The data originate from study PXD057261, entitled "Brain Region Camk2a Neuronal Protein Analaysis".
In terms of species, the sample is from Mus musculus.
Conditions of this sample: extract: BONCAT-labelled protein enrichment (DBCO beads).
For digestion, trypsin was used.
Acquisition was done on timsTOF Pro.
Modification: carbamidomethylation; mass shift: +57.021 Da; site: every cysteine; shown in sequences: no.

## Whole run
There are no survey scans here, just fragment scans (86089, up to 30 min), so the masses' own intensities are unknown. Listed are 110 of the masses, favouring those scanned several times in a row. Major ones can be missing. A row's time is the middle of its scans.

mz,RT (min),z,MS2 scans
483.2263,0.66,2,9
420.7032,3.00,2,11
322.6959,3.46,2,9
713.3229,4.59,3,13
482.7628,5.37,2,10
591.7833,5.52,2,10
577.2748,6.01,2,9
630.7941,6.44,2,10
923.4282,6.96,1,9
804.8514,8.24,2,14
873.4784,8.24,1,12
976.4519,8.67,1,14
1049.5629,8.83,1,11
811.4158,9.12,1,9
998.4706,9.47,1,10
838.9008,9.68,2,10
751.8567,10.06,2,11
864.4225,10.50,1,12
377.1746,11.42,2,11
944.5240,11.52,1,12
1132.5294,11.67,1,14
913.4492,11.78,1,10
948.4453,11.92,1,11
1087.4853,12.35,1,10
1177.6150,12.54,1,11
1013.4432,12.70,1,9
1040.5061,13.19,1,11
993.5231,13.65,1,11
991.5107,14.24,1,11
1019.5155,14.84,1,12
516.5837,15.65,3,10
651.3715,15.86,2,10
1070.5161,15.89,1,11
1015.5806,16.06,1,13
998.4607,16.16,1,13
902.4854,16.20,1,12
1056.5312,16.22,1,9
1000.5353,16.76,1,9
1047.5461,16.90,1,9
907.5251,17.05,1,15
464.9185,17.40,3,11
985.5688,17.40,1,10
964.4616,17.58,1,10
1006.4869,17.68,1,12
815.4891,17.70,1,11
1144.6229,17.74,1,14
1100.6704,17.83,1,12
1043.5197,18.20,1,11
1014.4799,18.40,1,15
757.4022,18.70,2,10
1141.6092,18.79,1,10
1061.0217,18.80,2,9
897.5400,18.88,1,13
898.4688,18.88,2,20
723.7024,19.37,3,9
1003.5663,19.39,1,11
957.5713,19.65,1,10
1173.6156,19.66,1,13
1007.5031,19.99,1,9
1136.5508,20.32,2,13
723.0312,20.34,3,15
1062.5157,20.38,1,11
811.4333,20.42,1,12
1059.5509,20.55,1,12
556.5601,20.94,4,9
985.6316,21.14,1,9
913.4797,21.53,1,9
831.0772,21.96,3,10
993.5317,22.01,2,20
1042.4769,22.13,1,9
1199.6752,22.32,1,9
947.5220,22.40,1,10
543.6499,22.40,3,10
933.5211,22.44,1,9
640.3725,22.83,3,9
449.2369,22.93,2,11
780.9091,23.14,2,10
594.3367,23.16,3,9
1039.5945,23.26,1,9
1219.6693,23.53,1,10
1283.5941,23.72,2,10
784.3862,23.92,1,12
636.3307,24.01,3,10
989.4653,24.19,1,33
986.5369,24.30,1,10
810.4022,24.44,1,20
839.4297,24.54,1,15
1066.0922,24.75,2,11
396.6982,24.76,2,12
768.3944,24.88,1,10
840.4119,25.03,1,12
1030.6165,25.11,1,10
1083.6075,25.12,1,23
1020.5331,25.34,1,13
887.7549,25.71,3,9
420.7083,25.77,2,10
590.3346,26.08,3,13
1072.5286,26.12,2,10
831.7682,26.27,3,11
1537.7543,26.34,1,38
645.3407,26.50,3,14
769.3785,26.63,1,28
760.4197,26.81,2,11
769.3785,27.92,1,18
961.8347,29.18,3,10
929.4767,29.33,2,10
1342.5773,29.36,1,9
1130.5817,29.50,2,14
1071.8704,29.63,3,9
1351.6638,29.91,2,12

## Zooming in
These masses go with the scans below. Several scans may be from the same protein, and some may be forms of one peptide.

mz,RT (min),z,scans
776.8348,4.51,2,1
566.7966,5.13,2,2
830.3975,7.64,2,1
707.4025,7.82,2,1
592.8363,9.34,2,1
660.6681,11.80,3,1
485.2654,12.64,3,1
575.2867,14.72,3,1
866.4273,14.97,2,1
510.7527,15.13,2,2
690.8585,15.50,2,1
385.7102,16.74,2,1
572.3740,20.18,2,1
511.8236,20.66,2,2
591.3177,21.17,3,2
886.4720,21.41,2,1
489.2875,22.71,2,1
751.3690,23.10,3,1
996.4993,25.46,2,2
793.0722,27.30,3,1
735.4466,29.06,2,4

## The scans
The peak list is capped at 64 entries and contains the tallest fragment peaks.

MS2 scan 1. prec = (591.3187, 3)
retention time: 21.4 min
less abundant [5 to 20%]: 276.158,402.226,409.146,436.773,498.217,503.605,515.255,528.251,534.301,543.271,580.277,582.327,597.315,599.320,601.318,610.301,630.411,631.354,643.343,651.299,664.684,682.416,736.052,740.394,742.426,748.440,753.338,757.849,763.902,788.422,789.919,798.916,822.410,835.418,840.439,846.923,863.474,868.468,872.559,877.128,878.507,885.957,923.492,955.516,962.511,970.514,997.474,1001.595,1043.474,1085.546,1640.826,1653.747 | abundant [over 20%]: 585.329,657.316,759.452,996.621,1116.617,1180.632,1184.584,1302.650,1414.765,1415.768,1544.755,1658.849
Possible identities:
  LDQIGEDELELLKEK (almost certain, 99%)
Source protein: Thioredoxin domain-containing protein 9 (Txndc9, Q9CQ79)
Matched peaks: 276.158 = y2, 436.773 = y7++, 630.411 = y5, 740.394 = b13-NH3++, 742.426 = y6-NH3, 753.338 = b7-H2O, 759.452 = y6, 763.902 = y13-NH3++, 872.559 = y7, 1001.595 = y8, 1116.617 = y9, 1415.768 = y12, 1640.826 = y14-H2O, 1658.849 = y14

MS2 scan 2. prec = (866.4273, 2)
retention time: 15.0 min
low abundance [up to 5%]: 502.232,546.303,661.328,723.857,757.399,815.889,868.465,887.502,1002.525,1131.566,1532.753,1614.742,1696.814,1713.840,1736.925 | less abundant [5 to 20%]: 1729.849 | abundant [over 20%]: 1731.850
Possible identities:
  AQSSGAVEDILDRENK (highly likely, 90%)
Source protein: BET1-like protein (Bet1l, O35153)
Matched peaks: 502.232 = b6, 546.303 = y4, 661.328 = y5, 757.399 = y6-NH3, 887.502 = y7, 1002.525 = y8, 1131.566 = y9, 1532.753 = y14, 1731.850 = prec

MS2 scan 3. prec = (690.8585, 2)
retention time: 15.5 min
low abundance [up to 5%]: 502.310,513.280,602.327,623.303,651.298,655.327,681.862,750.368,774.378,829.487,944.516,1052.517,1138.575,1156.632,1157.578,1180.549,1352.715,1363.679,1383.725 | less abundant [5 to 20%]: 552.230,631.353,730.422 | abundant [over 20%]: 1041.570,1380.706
Possible identities:
  [Gln->pyro-Glu]-QIDPDVVEAQRK (almost certain, 99%)
Source protein: Deubiquitinating protein VCPIP1 (Vcpip1, Q8CDG3)
Matched peaks: 502.310 = y4, 552.230 = b5, 623.303 = a6, 631.353 = y5, 651.298 = b6, 730.422 = y6, 750.368 = b7, 829.487 = y7, 944.516 = y8, 1041.570 = y9, 1380.706 = prec

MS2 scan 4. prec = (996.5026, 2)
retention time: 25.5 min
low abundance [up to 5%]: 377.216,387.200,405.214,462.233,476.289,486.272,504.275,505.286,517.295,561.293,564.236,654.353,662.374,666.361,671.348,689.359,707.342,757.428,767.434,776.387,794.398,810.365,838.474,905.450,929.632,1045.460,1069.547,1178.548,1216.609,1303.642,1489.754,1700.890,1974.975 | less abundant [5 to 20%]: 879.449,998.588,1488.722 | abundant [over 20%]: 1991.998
Possible identities:
  SFGLVGQSFCAALHQELK (almost certain, 99%)
Source protein: Gamma-tubulin complex component 3 (Tubgcp3, P58854)
Matched peaks: 377.216 = a4, 387.200 = b4-H2O, 405.214 = b4, 486.272 = b5-H2O, 504.275 = b5, 517.295 = y4, 654.353 = y5, 671.348 = b7-H2O, 689.359 = b7, 707.342 = y12-H2O++, 767.434 = y6, 776.387 = b8, 794.398 = y14++, 838.474 = y7, 879.449 = y16++, 905.450 = b9-H2O, 1069.547 = y9, 1216.609 = y10, 1303.642 = y11, 1488.722 = y13, 1991.998 = prec

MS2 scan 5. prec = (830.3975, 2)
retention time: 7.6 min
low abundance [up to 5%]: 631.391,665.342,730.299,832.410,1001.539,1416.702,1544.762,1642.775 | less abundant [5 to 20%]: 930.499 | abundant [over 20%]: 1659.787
Possible identities:
  DQSAEQAPSDLSQRK (highly likely, 90%)
Source protein: Deubiquitinating protein VCPIP1 (Vcpip1, Q8CDG3)
Matched peaks: 631.391 = y5, 665.342 = y12++, 730.299 = b7, 930.499 = y8, 1001.539 = y9, 1416.702 = y13, 1544.762 = y14, 1659.787 = prec

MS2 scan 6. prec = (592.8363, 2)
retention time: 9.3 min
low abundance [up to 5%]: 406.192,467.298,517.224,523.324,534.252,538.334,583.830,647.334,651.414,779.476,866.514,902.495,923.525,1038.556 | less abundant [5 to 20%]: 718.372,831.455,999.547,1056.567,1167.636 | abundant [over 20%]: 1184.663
Possible identities:
  KGPALAIQSGDK (almost certain, 99%)
Source protein: RNA-binding protein 14 (Rbm14, Q8C2Q3)
Matched peaks: 406.192 = y4, 467.298 = b5, 517.224 = y5-NH3, 534.252 = y5, 538.334 = b6, 583.830 = prec-H2O++, 647.334 = y6, 651.414 = b7, 718.372 = y7, 779.476 = b8, 831.455 = y8, 866.514 = b9, 902.495 = y9, 923.525 = b10, 999.547 = y10, 1038.556 = b11, 1056.567 = y11, 1184.663 = prec

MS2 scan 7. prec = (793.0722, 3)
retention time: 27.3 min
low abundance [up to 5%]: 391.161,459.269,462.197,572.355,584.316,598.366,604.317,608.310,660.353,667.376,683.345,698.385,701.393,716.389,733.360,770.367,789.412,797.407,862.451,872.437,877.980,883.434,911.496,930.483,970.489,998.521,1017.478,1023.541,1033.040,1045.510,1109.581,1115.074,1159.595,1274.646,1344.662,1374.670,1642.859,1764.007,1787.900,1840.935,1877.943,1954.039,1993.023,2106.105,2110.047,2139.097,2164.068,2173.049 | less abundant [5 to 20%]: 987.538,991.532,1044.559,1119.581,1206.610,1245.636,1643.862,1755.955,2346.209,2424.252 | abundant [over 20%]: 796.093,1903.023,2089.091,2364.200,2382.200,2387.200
Possible identities: none found

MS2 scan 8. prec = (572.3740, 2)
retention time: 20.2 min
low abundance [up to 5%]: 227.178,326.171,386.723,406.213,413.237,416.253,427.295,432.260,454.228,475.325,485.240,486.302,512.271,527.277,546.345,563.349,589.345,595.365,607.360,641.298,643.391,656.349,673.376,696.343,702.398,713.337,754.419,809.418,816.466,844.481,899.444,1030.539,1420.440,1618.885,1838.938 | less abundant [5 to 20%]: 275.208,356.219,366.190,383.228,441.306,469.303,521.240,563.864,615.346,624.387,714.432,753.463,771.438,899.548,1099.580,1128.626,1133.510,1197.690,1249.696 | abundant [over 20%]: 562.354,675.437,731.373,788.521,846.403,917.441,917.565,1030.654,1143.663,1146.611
Possible identities:
  ILEIISSLKK (almost certain, 99%)
Source protein: Beta-hexosaminidase subunit beta (Hexb, P20060)
Matched peaks: 227.178 = b2, 275.208 = y2, 356.219 = b3, 416.253 = internal SSLK, 441.306 = a4, 469.303 = b4, 475.325 = y4, 562.354 = y5, 563.864 = prec-NH3++, 675.437 = y6, 788.521 = y7, 899.548 = y8-H2O, 917.565 = y8, 1030.654 = y9

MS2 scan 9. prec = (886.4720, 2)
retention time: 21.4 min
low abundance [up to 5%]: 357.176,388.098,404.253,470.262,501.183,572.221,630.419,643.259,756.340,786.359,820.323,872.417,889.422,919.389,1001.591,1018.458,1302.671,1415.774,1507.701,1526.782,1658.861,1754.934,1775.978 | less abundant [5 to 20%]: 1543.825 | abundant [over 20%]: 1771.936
Same neutral mass as scan 1, at another charge and at about the same time. The peaks in common include that scan's y5, y8, y12 and y14.
Possible identities:
  LDQIGEDELELLKEK (almost certain, 99%)
Source protein: Thioredoxin domain-containing protein 9 (Txndc9, Q9CQ79)
Matched peaks: 357.176 = b3, 404.253 = y3, 470.262 = b4, 630.419 = y5, 1001.591 = y8, 1302.671 = y11, 1415.774 = y12, 1526.782 = y13-NH3, 1543.825 = y13, 1658.861 = y14, 1771.936 = prec

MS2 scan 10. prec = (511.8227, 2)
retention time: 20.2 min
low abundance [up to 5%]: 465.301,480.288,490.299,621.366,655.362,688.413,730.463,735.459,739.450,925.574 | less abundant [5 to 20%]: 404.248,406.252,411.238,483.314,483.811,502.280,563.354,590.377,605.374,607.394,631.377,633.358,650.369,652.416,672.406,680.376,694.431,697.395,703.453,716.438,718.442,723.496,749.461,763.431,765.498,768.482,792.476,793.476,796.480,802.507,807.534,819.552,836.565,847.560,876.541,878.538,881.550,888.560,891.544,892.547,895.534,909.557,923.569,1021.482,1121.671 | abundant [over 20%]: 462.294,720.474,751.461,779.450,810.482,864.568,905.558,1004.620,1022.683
Possible identities:
  ILVHGVKEK (more likely than not, 80%)
Source protein: POTE ankyrin domain family member 1 (Potefam1, A0A8V5KX55), if the peptide is right
Matched peaks: 404.248 = y3, 680.376 = y6-NH3, 697.395 = y6, 730.463 = b7-NH3, 779.450 = y7-NH3, 796.480 = y7, 876.541 = b8, 891.544 = y8-H2O, 892.547 = y8-NH3, 909.557 = y8

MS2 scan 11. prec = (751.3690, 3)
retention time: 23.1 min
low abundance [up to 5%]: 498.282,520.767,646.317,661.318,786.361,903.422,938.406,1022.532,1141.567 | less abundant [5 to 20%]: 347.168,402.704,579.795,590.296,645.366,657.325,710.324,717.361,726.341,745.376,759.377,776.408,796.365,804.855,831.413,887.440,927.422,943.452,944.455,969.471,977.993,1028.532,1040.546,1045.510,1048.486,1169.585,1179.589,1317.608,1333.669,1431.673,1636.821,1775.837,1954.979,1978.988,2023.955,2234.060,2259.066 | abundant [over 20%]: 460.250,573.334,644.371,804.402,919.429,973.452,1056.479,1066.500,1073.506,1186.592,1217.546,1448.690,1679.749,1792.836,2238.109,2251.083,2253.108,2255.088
Possible identities:
  LLRDM[Oxidation]NQGELFDCALLGDR (almost certain, 99%)
Source protein: Deubiquitinating protein VCPIP1 (Vcpip1, Q8CDG3)
Matched peaks: 347.168 = y3, 402.704 = y7++, 460.250 = y4, 573.334 = y5, 590.296 = y10++, 644.371 = y6, 759.377 = b6, 804.402 = y7, 804.855 = b13++, 887.440 = b7, 919.429 = y8, 927.422 = b8-NH3, 944.455 = b8, 973.452 = b17-NH3++, 1045.510 = a9, 1048.486 = y9-H2O, 1056.479 = b9-NH3, 1066.500 = y9, 1073.506 = b9, 1179.589 = y10, 1186.592 = b10, 1333.669 = b11, 1431.673 = b12-NH3, 1448.690 = b12, 1679.749 = b14, 1792.836 = b15

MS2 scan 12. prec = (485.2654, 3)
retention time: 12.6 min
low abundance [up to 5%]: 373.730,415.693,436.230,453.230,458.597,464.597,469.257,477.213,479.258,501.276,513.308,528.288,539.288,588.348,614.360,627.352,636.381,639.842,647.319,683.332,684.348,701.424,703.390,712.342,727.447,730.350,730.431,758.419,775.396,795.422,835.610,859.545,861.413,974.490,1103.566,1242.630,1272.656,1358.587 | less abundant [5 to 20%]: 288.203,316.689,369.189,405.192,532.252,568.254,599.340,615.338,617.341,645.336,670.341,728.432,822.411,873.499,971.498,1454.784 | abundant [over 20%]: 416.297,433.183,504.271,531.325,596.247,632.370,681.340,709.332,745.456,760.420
Possible identities:
  RM[Oxidation]EYILTDIRK (almost certain, 99%)
Source protein: Gamma-tubulin complex component 3 (Tubgcp3, P58854)
Matched peaks: 316.689 = y5++, 369.189 = b3-CH4SO, 405.192 = a3, 416.297 = y3, 433.183 = b3, 453.230 = b7-H2O++, 479.258 = prec-H2O+++, 513.308 = y4-H2O, 531.325 = y4, 532.252 = b4-CH4SO, 568.254 = a4, 596.247 = b4, 614.360 = y5-H2O, 615.338 = y5-NH3, 632.370 = y5, 645.336 = b10-H2O++, 681.340 = a5, 709.332 = b5, 727.447 = y6-H2O, 728.432 = y6-NH3, 745.456 = y6, 758.419 = b6-CH4SO, 822.411 = b6, 974.490 = b8-CH4SO

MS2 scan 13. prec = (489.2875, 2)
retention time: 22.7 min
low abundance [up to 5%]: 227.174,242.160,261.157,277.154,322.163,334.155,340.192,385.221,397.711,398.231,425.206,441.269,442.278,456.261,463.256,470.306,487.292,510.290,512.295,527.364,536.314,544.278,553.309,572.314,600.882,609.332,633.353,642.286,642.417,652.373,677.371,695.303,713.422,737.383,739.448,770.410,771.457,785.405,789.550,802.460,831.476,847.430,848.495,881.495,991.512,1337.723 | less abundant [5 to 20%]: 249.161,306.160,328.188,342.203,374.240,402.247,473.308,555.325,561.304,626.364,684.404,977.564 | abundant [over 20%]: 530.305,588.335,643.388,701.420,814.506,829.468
Possible identities:
  YLLDVLNK (almost certain, 99%)
Source protein: Gamma-tubulin complex component 3 (Tubgcp3, P58854)
Matched peaks: 249.161 = a2, 261.157 = y2, 277.154 = b2, 328.188 = internal LDV, 342.203 = y6-H2O++, 374.240 = y3, 441.269 = internal LLDV, 473.308 = y4, 588.335 = y5, 701.420 = y6, 814.506 = y7, 977.564 = prec

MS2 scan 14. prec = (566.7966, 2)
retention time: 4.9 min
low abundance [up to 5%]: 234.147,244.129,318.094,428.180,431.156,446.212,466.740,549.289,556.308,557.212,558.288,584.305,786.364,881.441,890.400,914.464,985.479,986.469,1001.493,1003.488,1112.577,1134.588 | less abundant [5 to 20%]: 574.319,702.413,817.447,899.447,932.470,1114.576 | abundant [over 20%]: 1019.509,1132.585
Possible identities:
  LSDDKPKDSK (almost certain, 99%)
Source protein: Peptidyl-prolyl cis-trans isomerase FKBP3 (Fkbp3, Q62446)
Matched peaks: 234.147 = y2, 318.094 = internal SDD, 466.740 = y8++, 556.308 = y5-H2O, 558.288 = prec-NH3++, 574.319 = y5, 702.413 = y6, 817.447 = y7, 881.441 = b8-H2O, 899.447 = b8, 914.464 = y8-H2O, 932.470 = y8, 986.469 = b9, 1001.493 = y9-H2O, 1019.509 = y9, 1132.585 = prec

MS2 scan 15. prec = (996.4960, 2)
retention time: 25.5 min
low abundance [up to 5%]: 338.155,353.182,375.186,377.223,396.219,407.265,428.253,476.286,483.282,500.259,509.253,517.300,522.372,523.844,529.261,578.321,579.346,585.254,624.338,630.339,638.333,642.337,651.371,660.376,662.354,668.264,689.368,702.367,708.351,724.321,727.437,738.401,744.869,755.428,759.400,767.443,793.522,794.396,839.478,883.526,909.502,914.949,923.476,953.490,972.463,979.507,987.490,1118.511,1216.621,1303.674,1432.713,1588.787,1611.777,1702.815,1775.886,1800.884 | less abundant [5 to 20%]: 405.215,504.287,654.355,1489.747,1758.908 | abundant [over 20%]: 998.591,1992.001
Same precursor as scan 4 and at about the same time. The peaks in common include that scan's b4, b5, b7, y4, y5, y6, y10 and y14++.
Possible identities:
  SFGLVGQSFCAALHQELK (highly likely, 90%)
Source protein: Gamma-tubulin complex component 3 (Tubgcp3, P58854)
Matched peaks: 377.223 = a4, 405.215 = b4, 476.286 = a5, 504.287 = b5, 517.300 = y4, 654.355 = y5, 689.368 = b7, 744.869 = y13++, 767.443 = y6, 794.396 = y14++, 909.502 = y8, 914.949 = b17-NH3++, 923.476 = b9, 987.490 = prec-H2O++, 1216.621 = y10, 1992.001 = prec

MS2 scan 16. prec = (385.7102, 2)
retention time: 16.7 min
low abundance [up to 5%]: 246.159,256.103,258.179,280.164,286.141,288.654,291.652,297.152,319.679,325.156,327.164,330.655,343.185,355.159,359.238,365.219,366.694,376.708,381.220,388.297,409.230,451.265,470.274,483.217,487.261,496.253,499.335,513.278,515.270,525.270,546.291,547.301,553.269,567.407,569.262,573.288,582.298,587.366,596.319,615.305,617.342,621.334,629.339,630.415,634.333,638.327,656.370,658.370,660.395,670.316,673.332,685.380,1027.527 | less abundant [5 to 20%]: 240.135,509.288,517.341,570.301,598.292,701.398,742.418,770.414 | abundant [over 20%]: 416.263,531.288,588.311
Possible identities:
  S[Dehydrated]IGDLGAR (highly likely, 90%)
Source protein: Methylthioribose-1-phosphate isomerase (Mri1, Q9CQT1)
Matched peaks: 240.135 = b3, 246.159 = y2, 286.141 = y6-NH3++, 355.159 = b4, 376.708 = prec-H2O++, 416.263 = y4, 513.278 = y5-H2O, 525.270 = b6, 531.288 = y5, 570.301 = y6-H2O, 588.311 = y6, 701.398 = y7, 770.414 = prec

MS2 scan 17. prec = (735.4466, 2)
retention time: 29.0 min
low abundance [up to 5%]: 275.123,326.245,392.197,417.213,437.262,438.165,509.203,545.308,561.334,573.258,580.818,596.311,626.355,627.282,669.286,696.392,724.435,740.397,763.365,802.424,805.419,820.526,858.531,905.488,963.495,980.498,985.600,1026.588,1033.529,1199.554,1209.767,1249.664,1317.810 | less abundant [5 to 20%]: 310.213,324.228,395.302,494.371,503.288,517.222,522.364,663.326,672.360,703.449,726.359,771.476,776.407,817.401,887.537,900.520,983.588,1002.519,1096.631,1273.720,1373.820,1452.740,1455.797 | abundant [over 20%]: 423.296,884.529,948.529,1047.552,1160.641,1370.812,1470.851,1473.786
Possible identities:
  VPIIVPIM[Oxidation]M[Oxidation]LAIK (highly likely, 90%)
Source protein: AP-3 complex subunit beta-2 (Ap3b2, Q9JME5)
Matched peaks: 310.213 = b3, 395.302 = a4, 423.296 = b4, 494.371 = a5, 522.364 = b5, 703.449 = prec-CH4SO++, 884.529 = y8-CH4SO, 948.529 = y8, 1209.767 = y11-CH4SO, 1370.812 = y12

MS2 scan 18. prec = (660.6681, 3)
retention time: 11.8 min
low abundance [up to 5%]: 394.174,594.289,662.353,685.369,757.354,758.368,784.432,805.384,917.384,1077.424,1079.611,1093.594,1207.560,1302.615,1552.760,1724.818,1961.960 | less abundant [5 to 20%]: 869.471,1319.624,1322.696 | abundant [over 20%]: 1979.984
Possible identities:
  VRGDGSIVYLDGDRTNSR (highly likely, 90%)
Source protein: Deubiquitinating protein VCPIP1 (Vcpip1, Q8CDG3)
Matched peaks: 685.369 = b7, 784.432 = b8, 805.384 = y7, 1552.760 = y14, 1724.818 = y16, 1979.984 = prec

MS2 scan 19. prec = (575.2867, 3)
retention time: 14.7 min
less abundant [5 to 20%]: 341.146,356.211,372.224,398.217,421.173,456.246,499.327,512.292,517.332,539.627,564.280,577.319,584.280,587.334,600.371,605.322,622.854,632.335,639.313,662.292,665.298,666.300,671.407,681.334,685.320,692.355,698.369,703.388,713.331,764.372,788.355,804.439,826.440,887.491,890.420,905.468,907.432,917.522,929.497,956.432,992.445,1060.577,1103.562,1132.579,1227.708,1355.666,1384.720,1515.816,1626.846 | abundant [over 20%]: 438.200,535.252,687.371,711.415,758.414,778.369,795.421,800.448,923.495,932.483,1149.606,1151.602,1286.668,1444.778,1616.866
Possible identities:
  GEPGPPGPEGGRGDFGLK (about even, 60%)
Source protein: Collagen alpha-2(VI) chain (Col6a2, Q02788), if the peptide is right
Matched peaks: 341.146 = b4, 438.200 = b5, 535.252 = b6, 692.355 = y14++, 1132.579 = y11

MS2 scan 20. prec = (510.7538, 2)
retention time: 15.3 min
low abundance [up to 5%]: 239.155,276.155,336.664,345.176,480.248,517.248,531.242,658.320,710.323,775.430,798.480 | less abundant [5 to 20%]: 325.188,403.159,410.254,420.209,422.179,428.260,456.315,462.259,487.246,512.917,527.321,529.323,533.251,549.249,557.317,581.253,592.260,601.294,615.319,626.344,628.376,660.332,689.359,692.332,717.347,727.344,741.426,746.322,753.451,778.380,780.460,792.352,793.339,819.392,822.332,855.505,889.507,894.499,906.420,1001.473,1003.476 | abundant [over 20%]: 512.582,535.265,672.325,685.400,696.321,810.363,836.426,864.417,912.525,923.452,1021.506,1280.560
Possible identities:
  PLNFEGSEK (almost certain, 99%)
Source protein: Beta-hexosaminidase subunit beta (Hexb, P20060)
Matched peaks: 276.155 = y2, 325.188 = b3, 345.176 = y3-H2O, 420.209 = y4, 531.242 = y5-H2O, 549.249 = y5, 601.294 = b5, 658.320 = b6, 696.321 = y6, 727.344 = b7-H2O, 792.352 = y7-H2O, 793.339 = y7-NH3, 810.363 = y7, 906.420 = y8-NH3, 923.452 = y8

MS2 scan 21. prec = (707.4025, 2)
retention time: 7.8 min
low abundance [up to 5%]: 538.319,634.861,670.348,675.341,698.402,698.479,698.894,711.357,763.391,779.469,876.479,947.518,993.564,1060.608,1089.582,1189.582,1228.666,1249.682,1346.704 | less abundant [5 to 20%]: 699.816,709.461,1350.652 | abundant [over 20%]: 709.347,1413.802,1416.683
Relative to scan 6, the neutral mass is about 229.13 Da heavier. The peaks in common include scan 6's b8. Shifted by that mass: scan 6's y5 to 763.391 (y7 here), y6 to 876.479 (y8 here), y7 to 947.518 (y9 here), y8 to 1060.608 (y10 here), y10 to 1228.666 (y12 here).
Possible identities:
  KGPALAIQSGDKTK (highly likely, 90%)
Source protein: RNA-binding protein 14 (Rbm14, Q8C2Q3)
Matched peaks: 698.402 = prec-H2O++, 698.894 = prec-NH3++, 763.391 = y7, 779.469 = b8, 876.479 = y8, 947.518 = y9, 1060.608 = y10, 1228.666 = y12, 1249.682 = b13-H2O, 1413.802 = prec

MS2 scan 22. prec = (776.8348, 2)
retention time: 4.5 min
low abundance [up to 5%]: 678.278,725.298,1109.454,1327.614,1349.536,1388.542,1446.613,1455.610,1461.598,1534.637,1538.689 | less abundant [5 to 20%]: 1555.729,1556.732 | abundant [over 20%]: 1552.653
Possible identities:
  AKEDETEDRGDCK (about even, 60%)
Source protein: TP53-binding protein 1 (Tp53bp1, P70399), if the peptide is right
Matched peaks: 1109.454 = y9, 1388.542 = b12-H2O, 1552.653 = prec

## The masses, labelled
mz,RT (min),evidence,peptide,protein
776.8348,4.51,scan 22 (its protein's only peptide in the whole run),AKEDETEDRGDCK (uncertain),"Tp53bp1, if the peptide is right (rests on one peptide)"
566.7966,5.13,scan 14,LSDDKPKDSK,Fkbp3
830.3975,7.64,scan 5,DQSAEQAPSDLSQRK,Vcpip1
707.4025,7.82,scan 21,KGPALAIQSGDKTK,Rbm14
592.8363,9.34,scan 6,KGPALAIQSGDK,Rbm14
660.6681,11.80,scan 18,VRGDGSIVYLDGDRTNSR,Vcpip1
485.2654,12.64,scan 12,RM[Oxidation]EYILTDIRK,Tubgcp3
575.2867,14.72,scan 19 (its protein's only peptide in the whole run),GEPGPPGPEGGRGDFGLK (uncertain),"Col6a2, if the peptide is right (rests on one peptide)"
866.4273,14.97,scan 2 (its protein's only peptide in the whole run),AQSSGAVEDILDRENK,Bet1l (rests on one peptide)
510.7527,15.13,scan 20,PLNFEGSEK,Hexb
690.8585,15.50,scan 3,[Gln->pyro-Glu]-QIDPDVVEAQRK,Vcpip1
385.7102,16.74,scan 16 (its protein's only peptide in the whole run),S[Dehydrated]IGDLGAR,Mri1 (rests on one peptide)
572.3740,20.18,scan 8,ILEIISSLKK,Hexb
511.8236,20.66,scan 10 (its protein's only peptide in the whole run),ILVHGVKEK (uncertain),"Potefam1, if the peptide is right (rests on one peptide)"
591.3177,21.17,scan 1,LDQIGEDELELLKEK,Txndc9
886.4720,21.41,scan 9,LDQIGEDELELLKEK,Txndc9
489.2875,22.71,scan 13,YLLDVLNK,Tubgcp3
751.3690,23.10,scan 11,LLRDM[Oxidation]NQGELFDCALLGDR,Vcpip1
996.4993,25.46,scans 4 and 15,SFGLVGQSFCAALHQELK,Tubgcp3
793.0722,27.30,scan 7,unknown,-
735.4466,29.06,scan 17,VPIIVPIM[Oxidation]M[Oxidation]LAIK,Ap3b2

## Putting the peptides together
- Scans 3, 5, 11 and 18: 4 peptides of Deubiquitinating protein VCPIP1 (Vcpip1, Q8CDG3). These scans cover residues 147-165, 548-565, 1095-1106 and 1125-1139 of its 1220 residues.
- Scans 4, 12, 13 and 15: 3 peptides of Gamma-tubulin complex component 3 (Tubgcp3, P58854). These scans cover residues 314-331, 542-549 and 670-680 of its 905 residues.
- Scans 6 and 21: 2 peptides of RNA-binding protein 14 (Rbm14, Q8C2Q3). These scans cover residues 153-166 of its 669 residues.
- Scans 8 and 20: 2 peptides of Beta-hexosaminidase subunit beta (Hexb, P20060). These scans cover residues 370-379 and 447-455 of its 536 residues.